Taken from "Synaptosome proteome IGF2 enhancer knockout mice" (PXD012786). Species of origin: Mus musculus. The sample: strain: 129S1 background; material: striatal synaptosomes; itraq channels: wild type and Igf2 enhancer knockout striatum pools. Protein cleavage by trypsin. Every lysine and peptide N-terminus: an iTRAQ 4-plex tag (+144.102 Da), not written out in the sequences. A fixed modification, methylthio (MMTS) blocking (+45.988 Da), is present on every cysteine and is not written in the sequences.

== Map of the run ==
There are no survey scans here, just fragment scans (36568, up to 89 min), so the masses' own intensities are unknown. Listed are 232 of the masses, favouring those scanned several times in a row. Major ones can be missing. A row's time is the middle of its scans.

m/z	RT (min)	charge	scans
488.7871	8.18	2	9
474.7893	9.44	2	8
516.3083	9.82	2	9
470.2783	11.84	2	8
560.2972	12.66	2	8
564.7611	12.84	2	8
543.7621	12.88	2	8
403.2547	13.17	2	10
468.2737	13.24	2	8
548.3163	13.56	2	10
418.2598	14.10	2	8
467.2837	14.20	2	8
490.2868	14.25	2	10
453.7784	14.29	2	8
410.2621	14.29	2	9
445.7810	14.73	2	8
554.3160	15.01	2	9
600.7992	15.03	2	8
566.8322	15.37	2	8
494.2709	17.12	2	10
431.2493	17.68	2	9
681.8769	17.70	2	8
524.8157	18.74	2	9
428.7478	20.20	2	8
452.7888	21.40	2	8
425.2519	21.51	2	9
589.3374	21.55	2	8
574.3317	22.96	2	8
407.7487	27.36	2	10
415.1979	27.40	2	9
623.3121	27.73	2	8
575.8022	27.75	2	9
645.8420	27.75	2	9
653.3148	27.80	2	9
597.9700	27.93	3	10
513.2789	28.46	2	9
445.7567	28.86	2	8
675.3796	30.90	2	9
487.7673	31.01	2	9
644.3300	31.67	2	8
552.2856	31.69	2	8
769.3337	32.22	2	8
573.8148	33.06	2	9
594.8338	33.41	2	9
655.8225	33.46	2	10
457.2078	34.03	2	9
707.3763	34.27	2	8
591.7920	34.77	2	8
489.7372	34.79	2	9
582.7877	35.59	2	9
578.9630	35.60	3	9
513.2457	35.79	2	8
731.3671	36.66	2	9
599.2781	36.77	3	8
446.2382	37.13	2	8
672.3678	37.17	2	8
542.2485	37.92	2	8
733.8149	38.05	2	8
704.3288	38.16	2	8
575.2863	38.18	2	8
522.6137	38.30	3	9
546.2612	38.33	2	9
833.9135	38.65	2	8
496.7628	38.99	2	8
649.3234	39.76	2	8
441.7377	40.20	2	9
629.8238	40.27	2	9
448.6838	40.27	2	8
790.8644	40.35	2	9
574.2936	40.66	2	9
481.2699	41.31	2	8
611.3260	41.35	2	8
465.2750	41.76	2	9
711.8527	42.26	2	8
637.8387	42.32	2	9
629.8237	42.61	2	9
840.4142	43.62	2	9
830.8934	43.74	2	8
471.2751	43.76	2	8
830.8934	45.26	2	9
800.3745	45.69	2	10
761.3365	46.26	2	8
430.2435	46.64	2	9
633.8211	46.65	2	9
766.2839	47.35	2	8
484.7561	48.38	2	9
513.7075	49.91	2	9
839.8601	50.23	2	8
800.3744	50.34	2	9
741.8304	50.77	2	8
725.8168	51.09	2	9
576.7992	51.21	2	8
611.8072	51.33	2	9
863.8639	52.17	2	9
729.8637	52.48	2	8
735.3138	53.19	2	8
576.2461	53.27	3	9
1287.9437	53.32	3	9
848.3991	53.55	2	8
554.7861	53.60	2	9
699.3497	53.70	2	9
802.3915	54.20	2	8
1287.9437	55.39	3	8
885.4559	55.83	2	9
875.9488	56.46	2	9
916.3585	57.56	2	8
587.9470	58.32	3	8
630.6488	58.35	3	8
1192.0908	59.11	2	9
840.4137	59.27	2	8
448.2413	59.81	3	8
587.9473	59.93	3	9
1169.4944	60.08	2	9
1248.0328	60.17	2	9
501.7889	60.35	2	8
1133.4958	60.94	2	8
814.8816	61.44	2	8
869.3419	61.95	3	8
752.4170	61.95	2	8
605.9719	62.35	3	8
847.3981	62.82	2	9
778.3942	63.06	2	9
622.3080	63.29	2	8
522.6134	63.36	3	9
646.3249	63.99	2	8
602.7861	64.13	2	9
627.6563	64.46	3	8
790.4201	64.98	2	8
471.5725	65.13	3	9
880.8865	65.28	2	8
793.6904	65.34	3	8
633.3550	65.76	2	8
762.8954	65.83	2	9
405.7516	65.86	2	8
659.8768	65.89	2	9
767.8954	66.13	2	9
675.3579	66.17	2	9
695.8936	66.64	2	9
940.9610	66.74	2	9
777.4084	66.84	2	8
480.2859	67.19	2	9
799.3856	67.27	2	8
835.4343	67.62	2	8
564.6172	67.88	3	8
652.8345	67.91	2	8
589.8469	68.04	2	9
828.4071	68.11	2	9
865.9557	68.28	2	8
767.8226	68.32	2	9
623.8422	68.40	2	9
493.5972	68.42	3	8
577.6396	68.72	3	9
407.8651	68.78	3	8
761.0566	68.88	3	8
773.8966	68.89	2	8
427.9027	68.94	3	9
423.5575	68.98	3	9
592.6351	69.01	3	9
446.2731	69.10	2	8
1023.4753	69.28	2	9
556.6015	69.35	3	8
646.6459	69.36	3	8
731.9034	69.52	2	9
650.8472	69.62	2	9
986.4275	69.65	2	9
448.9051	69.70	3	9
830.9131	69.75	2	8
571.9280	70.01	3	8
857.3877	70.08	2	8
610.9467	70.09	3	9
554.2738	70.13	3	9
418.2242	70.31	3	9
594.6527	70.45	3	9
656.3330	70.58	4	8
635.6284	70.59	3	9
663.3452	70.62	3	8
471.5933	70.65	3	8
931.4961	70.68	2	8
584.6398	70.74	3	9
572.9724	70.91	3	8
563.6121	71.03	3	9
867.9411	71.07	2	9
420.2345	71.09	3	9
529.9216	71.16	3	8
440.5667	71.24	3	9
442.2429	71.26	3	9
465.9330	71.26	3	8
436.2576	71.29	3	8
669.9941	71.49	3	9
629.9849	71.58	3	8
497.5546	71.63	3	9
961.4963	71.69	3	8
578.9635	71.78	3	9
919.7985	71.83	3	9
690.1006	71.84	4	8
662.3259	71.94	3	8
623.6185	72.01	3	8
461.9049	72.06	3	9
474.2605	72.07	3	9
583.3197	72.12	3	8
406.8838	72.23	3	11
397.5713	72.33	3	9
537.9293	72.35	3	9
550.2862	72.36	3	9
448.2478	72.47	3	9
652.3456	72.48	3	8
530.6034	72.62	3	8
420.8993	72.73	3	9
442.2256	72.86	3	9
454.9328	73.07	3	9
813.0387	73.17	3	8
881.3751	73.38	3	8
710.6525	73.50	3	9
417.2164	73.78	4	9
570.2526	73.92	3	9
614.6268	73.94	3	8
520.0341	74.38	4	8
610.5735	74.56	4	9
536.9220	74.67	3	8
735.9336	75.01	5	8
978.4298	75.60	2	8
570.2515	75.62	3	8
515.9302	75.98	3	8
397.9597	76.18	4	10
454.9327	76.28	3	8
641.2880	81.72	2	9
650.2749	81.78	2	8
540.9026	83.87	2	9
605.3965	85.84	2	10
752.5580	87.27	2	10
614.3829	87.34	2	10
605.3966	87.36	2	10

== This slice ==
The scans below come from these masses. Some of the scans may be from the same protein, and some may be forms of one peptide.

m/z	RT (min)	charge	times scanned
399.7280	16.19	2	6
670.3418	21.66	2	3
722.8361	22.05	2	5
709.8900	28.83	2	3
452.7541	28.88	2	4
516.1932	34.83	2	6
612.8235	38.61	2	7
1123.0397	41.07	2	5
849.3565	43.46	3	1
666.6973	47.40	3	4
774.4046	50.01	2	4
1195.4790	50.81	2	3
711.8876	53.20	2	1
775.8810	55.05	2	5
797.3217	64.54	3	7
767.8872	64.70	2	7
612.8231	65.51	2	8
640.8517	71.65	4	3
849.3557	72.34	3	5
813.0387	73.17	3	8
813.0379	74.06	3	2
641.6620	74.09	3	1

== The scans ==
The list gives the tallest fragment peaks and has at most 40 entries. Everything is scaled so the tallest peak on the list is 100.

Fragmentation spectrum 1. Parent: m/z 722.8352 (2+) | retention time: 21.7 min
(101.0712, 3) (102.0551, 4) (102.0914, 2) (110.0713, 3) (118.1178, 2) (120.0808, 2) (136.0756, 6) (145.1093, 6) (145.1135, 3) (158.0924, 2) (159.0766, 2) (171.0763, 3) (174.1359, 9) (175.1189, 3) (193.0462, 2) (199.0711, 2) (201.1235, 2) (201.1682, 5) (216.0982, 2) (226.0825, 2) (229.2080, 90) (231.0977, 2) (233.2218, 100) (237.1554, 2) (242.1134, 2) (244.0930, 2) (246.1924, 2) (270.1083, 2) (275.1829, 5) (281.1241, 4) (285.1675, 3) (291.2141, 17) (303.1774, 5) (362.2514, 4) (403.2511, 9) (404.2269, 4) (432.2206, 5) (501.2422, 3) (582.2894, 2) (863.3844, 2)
Proposed peptide: GTESTQDACAK
Reliability: very high
Labelled peaks: {"immonium Q": 101.0712, "immonium E": 102.0551, "intact tag": 145.1093, "a1": 174.1359, "a2": 275.1829, "b2-H2O": 285.1675, "y1": 291.2141, "b2": 303.1774, "y2": 362.2514, "a3": 404.2269, "b3": 432.2206, "b4-H2O": 501.2422, "y4": 582.2894, "b7": 863.3844}

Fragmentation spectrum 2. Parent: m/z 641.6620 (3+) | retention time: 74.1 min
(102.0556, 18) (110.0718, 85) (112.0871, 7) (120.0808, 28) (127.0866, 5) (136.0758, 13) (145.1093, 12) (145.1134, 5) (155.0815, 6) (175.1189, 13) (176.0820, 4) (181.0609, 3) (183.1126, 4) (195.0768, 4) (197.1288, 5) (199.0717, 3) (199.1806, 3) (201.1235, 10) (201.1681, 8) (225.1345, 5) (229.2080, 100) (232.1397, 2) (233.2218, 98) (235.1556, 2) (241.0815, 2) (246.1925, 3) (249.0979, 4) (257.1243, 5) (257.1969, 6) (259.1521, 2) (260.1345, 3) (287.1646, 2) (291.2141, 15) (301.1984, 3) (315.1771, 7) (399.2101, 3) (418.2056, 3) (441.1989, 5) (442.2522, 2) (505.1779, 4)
Proposed peptide: DRANDDLLSEFPDK
Reliability: low
Labelled peaks: {"immonium E": 102.0556, "immonium R-NH3": 112.0871, "immonium F": 120.0808, "intact tag": 145.1093, "a1": 232.1397, "b1": 260.1345, "y1": 291.2141, "b2-NH3": 399.2101}

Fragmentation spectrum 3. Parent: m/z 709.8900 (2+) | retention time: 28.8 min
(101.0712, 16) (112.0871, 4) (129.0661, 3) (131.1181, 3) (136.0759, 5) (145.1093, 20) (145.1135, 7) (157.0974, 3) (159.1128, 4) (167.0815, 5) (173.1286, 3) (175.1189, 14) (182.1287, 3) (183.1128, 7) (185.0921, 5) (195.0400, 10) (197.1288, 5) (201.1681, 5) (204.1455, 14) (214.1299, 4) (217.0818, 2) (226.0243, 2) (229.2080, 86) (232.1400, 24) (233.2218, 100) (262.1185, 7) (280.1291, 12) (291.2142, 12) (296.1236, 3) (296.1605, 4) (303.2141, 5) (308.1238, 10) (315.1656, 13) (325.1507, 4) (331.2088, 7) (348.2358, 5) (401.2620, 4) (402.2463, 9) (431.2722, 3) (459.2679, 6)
Proposed peptide: SVQIDPSEQK
Reliability: high
Labelled peaks: {"immonium Q": 101.0712, "intact tag": 145.1093, "a1": 204.1455, "b1": 232.1400, "y1": 291.2142, "a2": 303.2141, "b2": 331.2088, "y2-H2O": 401.2620, "y2-NH3": 402.2463, "a3": 431.2722, "b3": 459.2679}

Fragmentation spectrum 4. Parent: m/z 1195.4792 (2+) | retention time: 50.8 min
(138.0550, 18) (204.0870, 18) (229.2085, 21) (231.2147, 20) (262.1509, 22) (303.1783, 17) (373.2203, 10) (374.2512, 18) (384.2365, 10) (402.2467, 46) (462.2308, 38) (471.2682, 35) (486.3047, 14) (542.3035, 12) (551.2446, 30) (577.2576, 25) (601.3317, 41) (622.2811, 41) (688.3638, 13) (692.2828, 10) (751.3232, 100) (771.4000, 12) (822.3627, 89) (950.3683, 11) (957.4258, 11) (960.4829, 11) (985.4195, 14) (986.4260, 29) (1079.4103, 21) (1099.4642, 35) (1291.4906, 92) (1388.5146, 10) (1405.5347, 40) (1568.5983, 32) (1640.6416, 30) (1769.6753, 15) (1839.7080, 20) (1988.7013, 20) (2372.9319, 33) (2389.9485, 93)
Proposed peptide: ASVCAEAYNPDEEEDDAESR
Reliability: very high
Labelled peaks: {"y2": 262.1509, "b2": 303.1783, "a3": 374.2512, "b3-H2O": 384.2365, "b3": 402.2467, "y4": 462.2308, "b4": 551.2446, "y5": 577.2576, "b5": 622.2811, "y6": 692.2828, "b6": 751.3232, "b7": 822.3627, "y8": 950.3683, "a8": 957.4258, "b8": 985.4195, "y9": 1079.4103, "b9": 1099.4642, "y11": 1291.4906, "y12-NH3": 1388.5146, "y12": 1405.5347, "y13": 1568.5983, "y16": 1839.7080, "y17": 1988.7013, "prec": 2389.9485}

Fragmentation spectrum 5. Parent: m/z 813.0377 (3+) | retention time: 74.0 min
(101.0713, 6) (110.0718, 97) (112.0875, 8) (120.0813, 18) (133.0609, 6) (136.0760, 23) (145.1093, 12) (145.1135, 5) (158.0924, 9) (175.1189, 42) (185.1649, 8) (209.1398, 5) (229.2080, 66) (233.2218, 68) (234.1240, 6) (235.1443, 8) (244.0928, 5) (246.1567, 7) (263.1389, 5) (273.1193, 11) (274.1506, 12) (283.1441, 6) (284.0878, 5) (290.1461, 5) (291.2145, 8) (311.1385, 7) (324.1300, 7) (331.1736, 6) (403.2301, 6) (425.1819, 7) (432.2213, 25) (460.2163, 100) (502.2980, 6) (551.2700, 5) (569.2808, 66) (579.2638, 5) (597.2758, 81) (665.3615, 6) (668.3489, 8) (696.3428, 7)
Proposed peptide: EGEHVIDQGDDGDNFYVIDR
Reliability: very high
Labelled peaks: {"immonium Q": 101.0713, "immonium H": 110.0718, "immonium R-NH3": 112.0875, "immonium F": 120.0813, "immonium Y": 136.0760, "intact tag": 145.1093, "y1-NH3": 158.0924, "y1": 175.1189, "int(YV-CO)": 235.1443, "int(DQ)": 244.0928, "a1": 246.1567, "int(YV)": 263.1389, "y2-NH3": 273.1193, "b1": 274.1506, "int(FY-CO)": 283.1441, "y2": 290.1461, "int(FY)": 311.1385, "int(GEH)": 324.1300, "b2": 331.1736, "y3": 403.2301, "int(NFY)": 425.1819, "a3": 432.2213, "b3": 460.2163, "y4": 502.2980, "a4": 569.2808, "b4-H2O": 579.2638, "b4": 597.2758, "y5": 665.3615, "a5": 668.3489, "b5": 696.3428}

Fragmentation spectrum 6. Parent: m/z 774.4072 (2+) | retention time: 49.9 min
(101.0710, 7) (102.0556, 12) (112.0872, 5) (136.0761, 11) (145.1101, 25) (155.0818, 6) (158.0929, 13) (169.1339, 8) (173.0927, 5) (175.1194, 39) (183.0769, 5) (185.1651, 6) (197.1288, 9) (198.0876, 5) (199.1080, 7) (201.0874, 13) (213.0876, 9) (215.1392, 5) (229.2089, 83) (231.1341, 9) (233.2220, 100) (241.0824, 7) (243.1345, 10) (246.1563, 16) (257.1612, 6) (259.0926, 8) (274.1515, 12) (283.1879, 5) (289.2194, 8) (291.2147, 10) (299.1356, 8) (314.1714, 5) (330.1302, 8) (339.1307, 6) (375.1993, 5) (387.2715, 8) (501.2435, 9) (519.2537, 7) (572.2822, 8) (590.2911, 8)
Proposed peptide: ETGSAIEAEELVR
Reliability: very high
Labelled peaks: {"immonium E": 102.0556, "immonium R-NH3": 112.0872, "intact tag": 145.1101, "y1-NH3": 158.0929, "y1": 175.1194, "a1": 246.1563, "y2-NH3": 257.1612, "b1": 274.1515, "int(AIE)": 314.1714, "int(EAE)": 330.1302, "b2": 375.1993, "y3": 387.2715, "b4-H2O": 501.2435, "b4": 519.2537, "b5-H2O": 572.2822, "b5": 590.2911}

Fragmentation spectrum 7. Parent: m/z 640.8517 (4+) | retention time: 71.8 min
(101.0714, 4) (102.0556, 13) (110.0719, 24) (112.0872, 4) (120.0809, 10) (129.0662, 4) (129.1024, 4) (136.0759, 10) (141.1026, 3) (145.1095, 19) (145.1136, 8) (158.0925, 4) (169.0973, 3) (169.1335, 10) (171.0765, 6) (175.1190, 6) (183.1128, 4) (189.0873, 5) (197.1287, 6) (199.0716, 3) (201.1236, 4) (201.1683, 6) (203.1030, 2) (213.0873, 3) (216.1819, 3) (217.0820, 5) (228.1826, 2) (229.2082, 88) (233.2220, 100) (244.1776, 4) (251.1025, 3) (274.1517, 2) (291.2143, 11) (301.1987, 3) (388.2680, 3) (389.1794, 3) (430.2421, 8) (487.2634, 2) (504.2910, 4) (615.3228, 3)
Proposed peptide: VADGQISTEVSEAPVASDKPK
Reliability: high
Labelled peaks: {"immonium Q": 101.0714, "immonium E": 102.0556, "intact tag": 145.1095, "a1": 216.1819, "b1": 244.1776, "y1": 291.2143, "y2": 388.2680, "b3": 430.2421, "b4": 487.2634, "b5": 615.3228}

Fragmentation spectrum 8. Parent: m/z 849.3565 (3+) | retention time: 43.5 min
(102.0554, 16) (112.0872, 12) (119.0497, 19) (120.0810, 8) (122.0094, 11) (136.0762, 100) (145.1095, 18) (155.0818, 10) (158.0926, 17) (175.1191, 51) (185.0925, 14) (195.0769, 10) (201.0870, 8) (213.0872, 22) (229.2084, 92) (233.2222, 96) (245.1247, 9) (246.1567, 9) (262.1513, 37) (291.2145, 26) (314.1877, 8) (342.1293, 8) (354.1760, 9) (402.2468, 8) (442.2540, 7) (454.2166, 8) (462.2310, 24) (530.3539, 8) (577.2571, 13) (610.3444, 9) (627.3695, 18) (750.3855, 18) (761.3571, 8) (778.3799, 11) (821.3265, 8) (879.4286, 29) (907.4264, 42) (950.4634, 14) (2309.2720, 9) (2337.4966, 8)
Relative to scan 4, the neutral mass is about 156.10 Da heavier. Recurring here: scan 4's y2, y4 and y5. Moved by the same mass: that scan's b5 to 778.3799 (b6 here), b6 to 907.4264 (b7 here).
Proposed peptide: RASVCAEAYNPDEEEDDAESR
Reliability: high
Labelled peaks: {"immonium E": 102.0554, "immonium R-NH3": 112.0872, "immonium Y": 136.0762, "intact tag": 145.1095, "y1-NH3": 158.0926, "y1": 175.1191, "int(PD-CO)": 185.0925, "int(AE)": 201.0870, "int(PD)": 213.0872, "y2-NH3": 245.1247, "y2": 262.1513, "int(PDE)": 342.1293, "b5 2+": 354.1760, "b3-NH3": 442.2540, "b7 2+": 454.2166, "y4": 462.2310, "y5": 577.2571, "a6": 750.3855, "b6-NH3": 761.3571, "b6": 778.3799, "y7": 821.3265, "a7": 879.4286, "b7": 907.4264}

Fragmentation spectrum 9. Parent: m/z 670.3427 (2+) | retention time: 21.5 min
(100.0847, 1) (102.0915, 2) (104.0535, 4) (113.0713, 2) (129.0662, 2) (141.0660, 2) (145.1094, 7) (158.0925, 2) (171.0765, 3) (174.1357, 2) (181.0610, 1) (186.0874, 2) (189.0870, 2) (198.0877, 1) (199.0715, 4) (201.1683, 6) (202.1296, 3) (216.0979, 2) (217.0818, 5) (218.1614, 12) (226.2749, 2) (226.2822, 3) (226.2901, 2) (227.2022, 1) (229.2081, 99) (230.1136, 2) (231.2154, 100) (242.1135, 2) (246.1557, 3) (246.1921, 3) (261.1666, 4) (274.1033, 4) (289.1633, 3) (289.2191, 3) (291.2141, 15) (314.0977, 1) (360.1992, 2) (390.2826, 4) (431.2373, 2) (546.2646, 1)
Proposed peptide: TNADTDGMVK
Reliability: high
Labelled peaks: {"immonium M": 104.0535, "intact tag": 145.1094, "a1": 218.1614, "b1": 246.1557, "y1": 291.2141, "b2": 360.1992, "y2": 390.2826, "b3": 431.2373, "b4": 546.2646}

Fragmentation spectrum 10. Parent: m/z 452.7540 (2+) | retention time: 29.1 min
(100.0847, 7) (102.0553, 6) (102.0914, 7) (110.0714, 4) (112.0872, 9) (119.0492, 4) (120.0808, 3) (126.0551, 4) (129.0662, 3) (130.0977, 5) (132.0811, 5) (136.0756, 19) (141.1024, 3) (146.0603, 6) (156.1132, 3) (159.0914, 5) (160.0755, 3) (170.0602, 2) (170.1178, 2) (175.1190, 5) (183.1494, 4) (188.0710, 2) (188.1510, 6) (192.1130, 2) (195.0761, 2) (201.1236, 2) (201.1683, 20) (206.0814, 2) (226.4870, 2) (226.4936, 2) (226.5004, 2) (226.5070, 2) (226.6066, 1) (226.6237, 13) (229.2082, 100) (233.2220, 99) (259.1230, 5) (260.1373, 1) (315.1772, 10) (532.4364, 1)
Proposed peptide: unknown

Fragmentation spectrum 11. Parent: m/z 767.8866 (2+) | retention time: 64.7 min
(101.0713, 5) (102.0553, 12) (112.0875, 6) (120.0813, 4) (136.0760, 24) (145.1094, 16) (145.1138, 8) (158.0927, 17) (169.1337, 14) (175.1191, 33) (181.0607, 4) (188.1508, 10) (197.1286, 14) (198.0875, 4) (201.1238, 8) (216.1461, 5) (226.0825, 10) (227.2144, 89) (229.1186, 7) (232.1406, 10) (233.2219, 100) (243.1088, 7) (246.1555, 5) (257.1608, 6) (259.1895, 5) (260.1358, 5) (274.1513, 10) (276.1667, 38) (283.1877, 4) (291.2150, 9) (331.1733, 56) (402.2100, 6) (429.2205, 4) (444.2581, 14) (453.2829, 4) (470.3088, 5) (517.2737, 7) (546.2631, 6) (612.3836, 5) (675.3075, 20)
Proposed peptide: ADIVENQVMDTR
Reliability: high
Labelled peaks: {"immonium Q": 101.0713, "immonium E": 102.0553, "immonium R-NH3": 112.0875, "intact tag": 145.1094, "y1-NH3": 158.0927, "y1": 175.1191, "a1": 188.1508, "b1": 216.1461, "y2": 276.1667, "b2": 331.1733, "b3": 444.2581, "y9 2+": 546.2631}

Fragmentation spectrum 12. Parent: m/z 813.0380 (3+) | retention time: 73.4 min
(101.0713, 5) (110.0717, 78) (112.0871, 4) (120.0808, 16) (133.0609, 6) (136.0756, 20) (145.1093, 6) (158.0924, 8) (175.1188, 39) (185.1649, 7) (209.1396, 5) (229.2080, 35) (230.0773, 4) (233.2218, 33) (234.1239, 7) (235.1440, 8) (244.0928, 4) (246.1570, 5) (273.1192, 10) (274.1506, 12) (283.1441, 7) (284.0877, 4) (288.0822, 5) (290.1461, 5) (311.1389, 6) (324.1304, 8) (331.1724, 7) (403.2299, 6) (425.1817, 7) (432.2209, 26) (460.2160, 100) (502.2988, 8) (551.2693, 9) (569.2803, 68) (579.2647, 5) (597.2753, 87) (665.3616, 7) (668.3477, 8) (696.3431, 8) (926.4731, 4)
Same precursor as scan 5. The peaks in common include that scan's b3, b4, b5, y1, y2, y3, y4 and y5.
Proposed peptide: EGEHVIDQGDDGDNFYVIDR
Reliability: very high
Labelled peaks: {"immonium Q": 101.0713, "immonium H": 110.0717, "immonium R-NH3": 112.0871, "immonium F": 120.0808, "immonium Y": 136.0756, "intact tag": 145.1093, "y1-NH3": 158.0924, "y1": 175.1188, "int(DN)": 230.0773, "int(DQ)": 244.0928, "a1": 246.1570, "y2-NH3": 273.1192, "b1": 274.1506, "int(FY-CO)": 283.1441, "int(GDD)": 288.0822, "y2": 290.1461, "int(FY)": 311.1389, "int(GEH)": 324.1304, "b2": 331.1724, "y3": 403.2299, "int(NFY)": 425.1817, "a3": 432.2209, "b3": 460.2160, "y4": 502.2988, "a4": 569.2803, "b4-H2O": 579.2647, "b4": 597.2753, "y5": 665.3616, "a5": 668.3477, "b5": 696.3431, "y7": 926.4731}

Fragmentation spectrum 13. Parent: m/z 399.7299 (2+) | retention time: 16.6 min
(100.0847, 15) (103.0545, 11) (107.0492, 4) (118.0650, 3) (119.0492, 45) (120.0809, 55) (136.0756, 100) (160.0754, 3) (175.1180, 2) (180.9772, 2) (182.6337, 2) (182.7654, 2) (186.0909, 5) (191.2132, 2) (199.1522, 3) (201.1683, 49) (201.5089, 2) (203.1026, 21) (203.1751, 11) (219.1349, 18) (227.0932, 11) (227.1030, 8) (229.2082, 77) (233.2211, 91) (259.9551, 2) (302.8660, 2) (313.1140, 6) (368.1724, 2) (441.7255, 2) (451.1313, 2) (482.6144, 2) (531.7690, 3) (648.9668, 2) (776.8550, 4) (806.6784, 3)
Proposed peptide: unassigned

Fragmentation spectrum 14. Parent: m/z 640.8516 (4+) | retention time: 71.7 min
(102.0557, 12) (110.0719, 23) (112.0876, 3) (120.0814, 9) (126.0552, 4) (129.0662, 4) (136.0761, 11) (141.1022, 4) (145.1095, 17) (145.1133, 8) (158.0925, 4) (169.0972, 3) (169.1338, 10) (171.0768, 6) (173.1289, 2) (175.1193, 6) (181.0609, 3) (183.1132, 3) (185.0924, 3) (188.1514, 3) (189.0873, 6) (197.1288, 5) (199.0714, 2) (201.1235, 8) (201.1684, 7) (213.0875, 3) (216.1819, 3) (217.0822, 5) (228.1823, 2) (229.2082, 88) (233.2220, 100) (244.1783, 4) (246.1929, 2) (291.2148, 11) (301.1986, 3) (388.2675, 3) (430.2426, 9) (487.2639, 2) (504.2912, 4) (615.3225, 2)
The same precursor as scan 7 and at about the same time. Recurring here: that scan's b1, b3, b4, b5, y1 and y2.
Proposed peptide: VADGQISTEVSEAPVASDKPK
Reliability: high
Labelled peaks: {"immonium E": 102.0557, "intact tag": 145.1095, "a1": 216.1819, "b1": 244.1783, "y1": 291.2148, "y2": 388.2675, "b3": 430.2426, "b4": 487.2639, "b5": 615.3225}

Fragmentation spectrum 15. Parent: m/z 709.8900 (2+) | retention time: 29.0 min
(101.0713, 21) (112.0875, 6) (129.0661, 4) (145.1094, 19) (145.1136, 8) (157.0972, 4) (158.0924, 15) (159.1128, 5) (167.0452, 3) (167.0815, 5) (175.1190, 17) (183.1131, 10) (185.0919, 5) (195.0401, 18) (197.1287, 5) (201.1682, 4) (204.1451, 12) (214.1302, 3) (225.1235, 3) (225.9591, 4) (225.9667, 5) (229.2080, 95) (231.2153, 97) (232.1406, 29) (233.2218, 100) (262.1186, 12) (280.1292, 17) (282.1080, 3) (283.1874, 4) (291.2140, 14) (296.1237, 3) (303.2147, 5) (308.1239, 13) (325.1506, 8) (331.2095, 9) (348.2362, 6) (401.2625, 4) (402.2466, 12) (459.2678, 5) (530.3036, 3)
Same precursor as scan 3 and at about the same time. The peaks in common include that scan's b1, b2, b3 and y1.
Proposed peptide: SVQIDPSEQK
Reliability: high
Labelled peaks: {"immonium Q": 101.0713, "intact tag": 145.1094, "a1": 204.1451, "b1": 232.1406, "y1": 291.2140, "a2": 303.2147, "b2": 331.2095, "y2-H2O": 401.2625, "y2-NH3": 402.2466, "b3": 459.2678, "y3-H2O": 530.3036}

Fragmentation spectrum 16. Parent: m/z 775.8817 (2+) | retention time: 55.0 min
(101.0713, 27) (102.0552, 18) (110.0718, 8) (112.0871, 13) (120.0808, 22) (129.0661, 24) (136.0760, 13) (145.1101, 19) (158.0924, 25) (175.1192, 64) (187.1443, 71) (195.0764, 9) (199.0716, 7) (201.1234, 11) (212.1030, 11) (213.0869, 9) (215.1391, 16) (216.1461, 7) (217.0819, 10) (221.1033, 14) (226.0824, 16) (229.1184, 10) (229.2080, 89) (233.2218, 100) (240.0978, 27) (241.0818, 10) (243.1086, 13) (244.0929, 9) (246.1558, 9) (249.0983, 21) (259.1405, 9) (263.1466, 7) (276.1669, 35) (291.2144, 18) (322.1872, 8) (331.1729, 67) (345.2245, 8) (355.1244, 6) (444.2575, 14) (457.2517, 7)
Against scan 11, the neutral mass is about 15.99 Da heavier. The peaks in common include that scan's b1, b2, b3, y1 and y2.
Proposed peptide: ADIVENQVM[Oxidation]DTR
Reliability: high
Labelled peaks: {"immonium Q": 101.0713, "immonium E": 102.0552, "immonium R-NH3": 112.0871, "intact tag": 145.1101, "y1-NH3": 158.0924, "y1": 175.1192, "b1": 216.1461, "y2-NH3": 259.1405, "y2": 276.1669, "b2": 331.1729, "b3": 444.2575}

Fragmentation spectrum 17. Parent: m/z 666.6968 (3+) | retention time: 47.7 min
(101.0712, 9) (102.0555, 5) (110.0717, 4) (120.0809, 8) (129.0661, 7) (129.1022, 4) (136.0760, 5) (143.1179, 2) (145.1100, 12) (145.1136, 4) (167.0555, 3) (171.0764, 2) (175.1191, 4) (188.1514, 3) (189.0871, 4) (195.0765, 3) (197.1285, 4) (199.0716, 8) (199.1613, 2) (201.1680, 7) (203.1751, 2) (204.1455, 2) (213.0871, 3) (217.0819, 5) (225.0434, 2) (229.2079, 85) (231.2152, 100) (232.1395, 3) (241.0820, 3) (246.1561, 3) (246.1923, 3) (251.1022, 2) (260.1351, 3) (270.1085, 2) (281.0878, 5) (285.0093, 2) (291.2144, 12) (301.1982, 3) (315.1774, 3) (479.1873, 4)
Proposed peptide: SEEQLKEEGIEFK
Reliability: low
Labelled peaks: {"immonium Q": 101.0712, "immonium E": 102.0555, "immonium F": 120.0809, "intact tag": 145.1100, "a1": 204.1455, "b1": 232.1395, "y1": 291.2144}

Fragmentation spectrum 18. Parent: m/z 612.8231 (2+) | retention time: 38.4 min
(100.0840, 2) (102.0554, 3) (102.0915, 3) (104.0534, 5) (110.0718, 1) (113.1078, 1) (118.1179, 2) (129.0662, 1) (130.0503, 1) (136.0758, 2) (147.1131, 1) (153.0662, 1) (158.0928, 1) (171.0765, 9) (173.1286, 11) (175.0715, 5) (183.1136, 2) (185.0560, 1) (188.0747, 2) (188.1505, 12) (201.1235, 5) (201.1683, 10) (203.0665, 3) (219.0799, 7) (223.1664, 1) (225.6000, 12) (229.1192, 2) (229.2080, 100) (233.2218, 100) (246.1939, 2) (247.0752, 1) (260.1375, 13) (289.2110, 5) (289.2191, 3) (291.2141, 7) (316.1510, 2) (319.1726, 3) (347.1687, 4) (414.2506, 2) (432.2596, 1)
Proposed peptide: DSLDMEVK
Reliability: high
Labelled peaks: {"immonium E": 102.0554, "immonium M": 104.0534, "b1": 260.1375, "y1": 291.2141, "a2": 319.1726, "b2": 347.1687, "a3": 432.2596}

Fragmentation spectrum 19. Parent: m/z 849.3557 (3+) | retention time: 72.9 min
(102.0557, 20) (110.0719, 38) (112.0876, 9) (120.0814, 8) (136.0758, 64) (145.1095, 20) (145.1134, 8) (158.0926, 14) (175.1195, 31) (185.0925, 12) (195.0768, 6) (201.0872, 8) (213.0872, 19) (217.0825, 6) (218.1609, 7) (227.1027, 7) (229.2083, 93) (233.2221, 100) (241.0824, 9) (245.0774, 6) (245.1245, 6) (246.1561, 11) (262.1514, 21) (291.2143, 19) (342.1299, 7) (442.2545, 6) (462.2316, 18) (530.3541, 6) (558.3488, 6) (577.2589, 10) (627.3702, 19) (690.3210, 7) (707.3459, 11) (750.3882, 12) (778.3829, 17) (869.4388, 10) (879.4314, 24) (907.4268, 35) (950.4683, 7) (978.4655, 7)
Same precursor as scan 8, but 29 min later. Recurring here: scan 8's b6, b7, y1, y2, y4 and y5.
Proposed peptide: RASVCAEAYNPDEEEDDAESR
Reliability: high
Labelled peaks: {"immonium E": 102.0557, "immonium R-NH3": 112.0876, "immonium Y": 136.0758, "intact tag": 145.1095, "y1-NH3": 158.0926, "y1": 175.1195, "y2-NH3": 245.1245, "y2": 262.1514, "int(PDE)": 342.1299, "b3-NH3": 442.2545, "y4": 462.2316, "a4": 530.3541, "b4": 558.3488, "y5": 577.2589, "b5-NH3": 690.3210, "b5": 707.3459, "a6": 750.3882, "b6": 778.3829, "a7": 879.4314, "b7": 907.4268, "a8": 950.4683, "b8": 978.4655}

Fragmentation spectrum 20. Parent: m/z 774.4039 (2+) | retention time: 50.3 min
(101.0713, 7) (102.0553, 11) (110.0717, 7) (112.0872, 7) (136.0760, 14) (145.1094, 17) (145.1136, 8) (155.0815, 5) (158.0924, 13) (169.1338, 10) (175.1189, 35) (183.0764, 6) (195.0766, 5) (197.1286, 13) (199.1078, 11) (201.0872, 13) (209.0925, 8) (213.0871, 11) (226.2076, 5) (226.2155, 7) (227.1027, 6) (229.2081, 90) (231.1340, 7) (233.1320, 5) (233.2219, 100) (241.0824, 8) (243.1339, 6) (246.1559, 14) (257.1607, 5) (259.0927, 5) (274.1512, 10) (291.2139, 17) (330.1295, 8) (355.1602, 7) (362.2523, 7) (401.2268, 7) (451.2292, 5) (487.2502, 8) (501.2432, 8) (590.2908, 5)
The same precursor as scan 6 and at about the same time. Shared peaks include scan 6's b1, b5 and y1.
Proposed peptide: ETGSAIEAEELVR
Reliability: high
Labelled peaks: {"immonium E": 102.0553, "immonium R-NH3": 112.0872, "intact tag": 145.1094, "y1-NH3": 158.0924, "y1": 175.1189, "a1": 246.1559, "y2-NH3": 257.1607, "b1": 274.1512, "b4-H2O": 501.2432, "b5": 590.2908}

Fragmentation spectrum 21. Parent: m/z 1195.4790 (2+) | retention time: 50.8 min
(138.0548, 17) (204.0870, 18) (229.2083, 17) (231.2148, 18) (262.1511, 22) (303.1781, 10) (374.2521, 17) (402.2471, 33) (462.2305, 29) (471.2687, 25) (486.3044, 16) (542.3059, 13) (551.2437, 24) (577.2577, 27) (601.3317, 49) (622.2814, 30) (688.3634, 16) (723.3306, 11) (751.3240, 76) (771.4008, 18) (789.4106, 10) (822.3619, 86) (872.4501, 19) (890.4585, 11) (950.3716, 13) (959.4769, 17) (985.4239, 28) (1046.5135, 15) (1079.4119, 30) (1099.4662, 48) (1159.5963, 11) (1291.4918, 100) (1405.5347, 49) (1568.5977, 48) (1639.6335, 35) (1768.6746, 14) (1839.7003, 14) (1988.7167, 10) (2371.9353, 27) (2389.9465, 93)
Same precursor as scan 4 and at about the same time. Recurring here: scan 4's y5, y8, y9, y11, y12, y13, y16 and y17.
Proposed peptide: ASVCAEAYNPDEEEDDAESR
Reliability: very high
Labelled peaks: {"y2": 262.1511, "b2": 303.1781, "a3": 374.2521, "b3": 402.2471, "y4": 462.2305, "b4": 551.2437, "y5": 577.2577, "b5": 622.2814, "a6": 723.3306, "b6": 751.3240, "b7": 822.3619, "y8": 950.3716, "b8": 985.4239, "y9": 1079.4119, "b9": 1099.4662, "y11": 1291.4918, "y12": 1405.5347, "y13": 1568.5977, "y14": 1639.6335, "y15": 1768.6746, "y16": 1839.7003, "y17": 1988.7167, "prec": 2389.9465}

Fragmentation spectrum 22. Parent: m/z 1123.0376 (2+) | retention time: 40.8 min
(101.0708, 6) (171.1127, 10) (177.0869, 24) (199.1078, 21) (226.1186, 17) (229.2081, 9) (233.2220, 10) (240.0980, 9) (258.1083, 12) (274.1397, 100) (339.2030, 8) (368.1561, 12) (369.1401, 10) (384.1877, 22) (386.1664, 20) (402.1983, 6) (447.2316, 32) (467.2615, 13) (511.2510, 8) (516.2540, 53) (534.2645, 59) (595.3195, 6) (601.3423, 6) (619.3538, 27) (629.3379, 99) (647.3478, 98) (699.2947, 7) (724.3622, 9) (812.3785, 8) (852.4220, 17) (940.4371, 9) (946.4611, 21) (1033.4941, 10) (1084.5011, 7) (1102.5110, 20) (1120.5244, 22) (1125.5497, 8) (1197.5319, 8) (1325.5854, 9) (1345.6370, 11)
Proposed peptide: SSQSLPSDSSPQLQQEQPTG
Reliability: very high
Labelled peaks: {"immonium Q": 101.0708, "int(PT-CO)": 171.1127, "y2": 177.0869, "int(PT)": 199.1078, "int(PQ)": 226.1186, "int(QE-H2O)": 240.0980, "int(QE)": 258.1083, "y3": 274.1397, "int(PQL)": 339.2030, "int(QQE-H2O)": 368.1561, "y4-H2O": 384.1877, "int(QQE)": 386.1664, "y4": 402.1983, "b3": 447.2316, "int(PQLQ)": 467.2615, "b4-H2O": 516.2540, "b4": 534.2645, "int(PQLQQ)": 595.3195, "a5": 619.3538, "b5-H2O": 629.3379, "b5": 647.3478, "int(PQLQQE)": 724.3622, "b8": 946.4611, "b9": 1033.4941, "b10-H2O": 1102.5110, "b10": 1120.5244, "y10": 1125.5497, "b12": 1345.6370}

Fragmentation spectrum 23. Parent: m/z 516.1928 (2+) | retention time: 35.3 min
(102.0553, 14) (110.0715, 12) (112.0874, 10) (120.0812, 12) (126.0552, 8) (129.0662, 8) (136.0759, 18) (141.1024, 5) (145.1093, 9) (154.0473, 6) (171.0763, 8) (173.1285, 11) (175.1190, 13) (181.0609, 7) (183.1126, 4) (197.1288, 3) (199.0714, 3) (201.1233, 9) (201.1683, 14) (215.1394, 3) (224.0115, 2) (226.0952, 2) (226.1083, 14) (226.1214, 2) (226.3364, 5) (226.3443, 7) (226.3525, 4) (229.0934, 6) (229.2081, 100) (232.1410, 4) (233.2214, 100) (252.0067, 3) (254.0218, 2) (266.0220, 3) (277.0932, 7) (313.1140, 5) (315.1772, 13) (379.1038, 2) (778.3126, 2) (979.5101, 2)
Proposed peptide: no peptide assigned

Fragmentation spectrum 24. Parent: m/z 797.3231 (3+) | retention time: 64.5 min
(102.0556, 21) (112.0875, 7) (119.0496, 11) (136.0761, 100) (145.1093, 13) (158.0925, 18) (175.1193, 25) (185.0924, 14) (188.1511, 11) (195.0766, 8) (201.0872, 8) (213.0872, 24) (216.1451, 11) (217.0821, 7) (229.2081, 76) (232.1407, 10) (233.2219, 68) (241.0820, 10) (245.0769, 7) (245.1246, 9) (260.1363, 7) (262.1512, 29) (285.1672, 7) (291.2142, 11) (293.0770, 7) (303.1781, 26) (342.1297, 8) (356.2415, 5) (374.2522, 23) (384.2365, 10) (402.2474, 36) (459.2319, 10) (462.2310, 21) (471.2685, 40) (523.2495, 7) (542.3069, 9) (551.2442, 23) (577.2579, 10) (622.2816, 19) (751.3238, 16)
Same neutral mass as scan 4, in a different charge state, but 14 min later. Recurring here: scan 4's b2, b3, b4, b5, b6, y2, y4 and y5.
Proposed peptide: ASVCAEAYNPDEEEDDAESR
Reliability: very high
Labelled peaks: {"immonium E": 102.0556, "immonium R-NH3": 112.0875, "immonium Y": 136.0761, "intact tag": 145.1093, "y1-NH3": 158.0925, "y1": 175.1193, "int(PD-CO)": 185.0924, "a1": 188.1511, "int(AE)": 201.0872, "int(PD)": 213.0872, "b1": 216.1451, "int(ES)": 217.0821, "int(DE)": 245.0769, "y2-NH3": 245.1246, "y2": 262.1512, "b2-H2O": 285.1672, "b2": 303.1781, "int(PDE)": 342.1297, "a3": 374.2522, "b3-H2O": 384.2365, "b3": 402.2474, "y4": 462.2310, "a4": 523.2495, "b4": 551.2442, "y5": 577.2579, "b5": 622.2816, "b6": 751.3238}

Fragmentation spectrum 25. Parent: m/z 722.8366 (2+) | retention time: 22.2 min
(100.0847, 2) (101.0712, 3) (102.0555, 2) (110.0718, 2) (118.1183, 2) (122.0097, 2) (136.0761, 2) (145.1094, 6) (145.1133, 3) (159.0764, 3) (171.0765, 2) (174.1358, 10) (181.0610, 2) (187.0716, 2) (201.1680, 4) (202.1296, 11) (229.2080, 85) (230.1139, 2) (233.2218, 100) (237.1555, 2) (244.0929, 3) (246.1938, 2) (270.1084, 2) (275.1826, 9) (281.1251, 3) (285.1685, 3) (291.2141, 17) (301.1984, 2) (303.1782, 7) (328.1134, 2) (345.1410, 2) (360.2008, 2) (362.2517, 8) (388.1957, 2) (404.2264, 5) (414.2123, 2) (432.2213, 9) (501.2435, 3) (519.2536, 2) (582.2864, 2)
The same precursor as scan 1 and at about the same time. Recurring here: that scan's b2, b3, y1, y2 and y4.
Proposed peptide: GTESTQDACAK
Reliability: very high
Labelled peaks: {"immonium Q": 101.0712, "immonium E": 102.0555, "intact tag": 145.1094, "a1": 174.1358, "b1": 202.1296, "a2": 275.1826, "b2-H2O": 285.1685, "y1": 291.2141, "b2": 303.1782, "int(TQD)": 345.1410, "y2": 362.2517, "a3": 404.2264, "b3-H2O": 414.2123, "b3": 432.2213, "b4-H2O": 501.2435, "b4": 519.2536, "y4": 582.2864}

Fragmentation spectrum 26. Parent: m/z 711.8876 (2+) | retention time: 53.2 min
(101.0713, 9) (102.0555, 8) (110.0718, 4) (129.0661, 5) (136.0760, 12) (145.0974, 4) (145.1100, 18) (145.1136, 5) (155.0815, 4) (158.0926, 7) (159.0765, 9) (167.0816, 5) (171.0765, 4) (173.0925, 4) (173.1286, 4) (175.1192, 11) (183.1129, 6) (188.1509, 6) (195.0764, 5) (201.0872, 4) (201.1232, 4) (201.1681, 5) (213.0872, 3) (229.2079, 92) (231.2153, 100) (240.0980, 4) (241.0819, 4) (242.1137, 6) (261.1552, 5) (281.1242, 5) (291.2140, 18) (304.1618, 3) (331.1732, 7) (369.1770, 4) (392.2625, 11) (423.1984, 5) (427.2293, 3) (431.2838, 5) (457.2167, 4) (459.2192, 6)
Proposed peptide: ADGSTQVIDTK
Reliability: high
Labelled peaks: {"immonium Q": 101.0713, "intact tag": 145.1100, "a1": 188.1509, "y1": 291.2140, "b2": 331.1732, "y2": 392.2625, "b4-H2O": 457.2167}

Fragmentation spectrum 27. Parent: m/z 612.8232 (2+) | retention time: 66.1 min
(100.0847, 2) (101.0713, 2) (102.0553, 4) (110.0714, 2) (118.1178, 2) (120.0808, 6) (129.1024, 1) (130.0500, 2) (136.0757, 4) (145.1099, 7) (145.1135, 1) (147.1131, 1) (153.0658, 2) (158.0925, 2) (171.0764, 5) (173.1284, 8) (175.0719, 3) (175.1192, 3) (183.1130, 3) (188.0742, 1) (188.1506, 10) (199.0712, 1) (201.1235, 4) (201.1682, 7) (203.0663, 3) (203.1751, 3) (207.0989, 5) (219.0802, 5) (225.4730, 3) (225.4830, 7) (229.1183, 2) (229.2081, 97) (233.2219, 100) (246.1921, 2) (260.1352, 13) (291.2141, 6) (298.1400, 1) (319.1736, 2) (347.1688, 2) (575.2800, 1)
Same precursor as scan 18, but 28 min later. Recurring here: scan 18's b1, b2 and y1.
Proposed peptide: DSLDMEVK
Reliability: high
Labelled peaks: {"immonium E": 102.0553, "intact tag": 145.1099, "b1": 260.1352, "y1": 291.2141, "a2": 319.1736, "b2": 347.1688, "b4": 575.2800}

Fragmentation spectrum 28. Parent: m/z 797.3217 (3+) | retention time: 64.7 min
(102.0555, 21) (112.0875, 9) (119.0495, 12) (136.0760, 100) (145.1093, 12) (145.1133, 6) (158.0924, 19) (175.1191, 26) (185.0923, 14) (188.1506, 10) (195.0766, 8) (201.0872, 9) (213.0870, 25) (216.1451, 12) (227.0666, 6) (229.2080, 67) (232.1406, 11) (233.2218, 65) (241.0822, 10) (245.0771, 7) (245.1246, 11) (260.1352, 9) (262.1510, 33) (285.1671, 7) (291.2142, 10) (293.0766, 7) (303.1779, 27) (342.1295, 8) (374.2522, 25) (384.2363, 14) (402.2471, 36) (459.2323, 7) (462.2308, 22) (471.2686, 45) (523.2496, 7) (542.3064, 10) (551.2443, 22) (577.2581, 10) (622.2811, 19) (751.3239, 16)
The same neutral mass as scan 21, at another charge, but 14 min later. The peaks in common include scan 21's b2, b3, b4, b5, b6, y2, y4 and y5.
Proposed peptide: ASVCAEAYNPDEEEDDAESR
Reliability: very high
Labelled peaks: {"immonium E": 102.0555, "immonium R-NH3": 112.0875, "immonium Y": 136.0760, "intact tag": 145.1093, "y1-NH3": 158.0924, "y1": 175.1191, "int(PD-CO)": 185.0923, "a1": 188.1506, "int(AE)": 201.0872, "int(PD)": 213.0870, "b1": 216.1451, "int(DE-H2O)": 227.0666, "int(DE)": 245.0771, "y2-NH3": 245.1246, "y2": 262.1510, "b2-H2O": 285.1671, "b2": 303.1779, "int(PDE)": 342.1295, "a3": 374.2522, "b3-H2O": 384.2363, "b3": 402.2471, "y4": 462.2308, "a4": 523.2496, "b4": 551.2443, "y5": 577.2581, "b5": 622.2811, "b6": 751.3239}

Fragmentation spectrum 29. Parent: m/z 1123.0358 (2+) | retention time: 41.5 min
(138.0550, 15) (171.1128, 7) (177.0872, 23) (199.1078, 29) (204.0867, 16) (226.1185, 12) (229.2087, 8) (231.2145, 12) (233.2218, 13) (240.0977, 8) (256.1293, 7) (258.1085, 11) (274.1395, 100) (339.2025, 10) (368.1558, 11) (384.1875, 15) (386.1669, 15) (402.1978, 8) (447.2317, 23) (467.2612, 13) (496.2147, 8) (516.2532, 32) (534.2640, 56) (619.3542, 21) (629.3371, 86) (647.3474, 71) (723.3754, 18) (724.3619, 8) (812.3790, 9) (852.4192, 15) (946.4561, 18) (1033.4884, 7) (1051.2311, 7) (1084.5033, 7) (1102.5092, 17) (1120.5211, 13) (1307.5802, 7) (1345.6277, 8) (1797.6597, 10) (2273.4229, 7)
The same precursor as scan 22. The peaks in common include scan 22's b5, b8, b9, b10, b12, y2, y3 and y4.
Proposed peptide: SSQSLPSDSSPQLQQEQPTG
Reliability: very high
Labelled peaks: {"int(PT-CO)": 171.1128, "y2": 177.0872, "int(PT)": 199.1078, "int(PQ)": 226.1185, "int(QE-H2O)": 240.0977, "y3-H2O": 256.1293, "int(QE)": 258.1085, "y3": 274.1395, "int(PQL)": 339.2025, "int(QQE-H2O)": 368.1558, "y4-H2O": 384.1875, "int(QQE)": 386.1669, "y4": 402.1978, "b3": 447.2317, "int(PQLQ)": 467.2612, "b4-H2O": 516.2532, "b4": 534.2640, "a5": 619.3542, "b5-H2O": 629.3371, "b5": 647.3474, "int(PQLQQE)": 724.3619, "b8": 946.4561, "b9": 1033.4884, "b10-H2O": 1102.5092, "b10": 1120.5211, "b12": 1345.6277}

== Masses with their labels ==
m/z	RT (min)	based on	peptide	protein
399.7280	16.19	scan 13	unknown	-
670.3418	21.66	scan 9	TNADTDGMVK	Dld
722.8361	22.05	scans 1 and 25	GTESTQDACAK	Anks1b (or a close relative)
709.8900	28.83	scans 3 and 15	SVQIDPSEQK	Anks1b
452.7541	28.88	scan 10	unknown	-
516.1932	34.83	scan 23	unknown	-
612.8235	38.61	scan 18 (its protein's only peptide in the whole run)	DSLDMEVK	Sh3gl2 (rests on one peptide)
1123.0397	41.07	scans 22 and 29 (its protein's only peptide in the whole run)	SSQSLPSDSSPQLQQEQPTG	Synj1 (rests on one peptide)
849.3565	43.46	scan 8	RASVCAEAYNPDEEEDDAESR	Prkar2b
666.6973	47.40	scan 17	SEEQLKEEGIEFK (uncertain)	Dld, if the peptide is right
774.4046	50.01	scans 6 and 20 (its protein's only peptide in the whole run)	ETGSAIEAEELVR	Cspg5 (rests on one peptide)
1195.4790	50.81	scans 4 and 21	ASVCAEAYNPDEEEDDAESR	Prkar2b
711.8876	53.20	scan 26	ADGSTQVIDTK	Dld
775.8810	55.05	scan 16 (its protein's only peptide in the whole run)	ADIVENQVM[Oxidation]DTR	Gstm1 (rests on one peptide)
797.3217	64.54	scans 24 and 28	ASVCAEAYNPDEEEDDAESR	Prkar2b
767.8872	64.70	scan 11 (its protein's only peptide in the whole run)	ADIVENQVMDTR	Gstm1 (rests on one peptide)
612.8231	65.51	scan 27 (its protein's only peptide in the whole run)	DSLDMEVK	Sh3gl2 (rests on one peptide)
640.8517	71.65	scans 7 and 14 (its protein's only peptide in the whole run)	VADGQISTEVSEAPVASDKPK	Slc6a1 (rests on one peptide)
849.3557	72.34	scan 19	RASVCAEAYNPDEEEDDAESR	Prkar2b
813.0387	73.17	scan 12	EGEHVIDQGDDGDNFYVIDR	Prkar2b
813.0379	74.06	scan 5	EGEHVIDQGDDGDNFYVIDR	Prkar2b
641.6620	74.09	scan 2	DRANDDLLSEFPDK (uncertain)	Dlg4, if the peptide is right

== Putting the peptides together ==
- Scans 1, 3, 15 and 25: 2 peptides of Ankyrin repeat and sterile alpha motif domain-containing protein 1B (Anks1b, Q8BIZ1). These scans cover residues 1076-1086 and 1222-1231 of its 1259 residues. 1 of the peptides could also come from a close relative.
- Scans 4, 5, 8, 12, 19, 21, 24 and 28: 3 peptides of cAMP-dependent protein kinase type II-beta regulatory subunit (Prkar2b, P31324). These scans cover residues 110-130 and 175-194 of its 416 residues.
- Scans 9 and 26: 2 peptides of Dihydrolipoyl dehydrogenase, mitochondrial (Dld, O08749). These scans cover residues 167-177 and 431-440 of its 509 residues. Scan 17 may belong here too.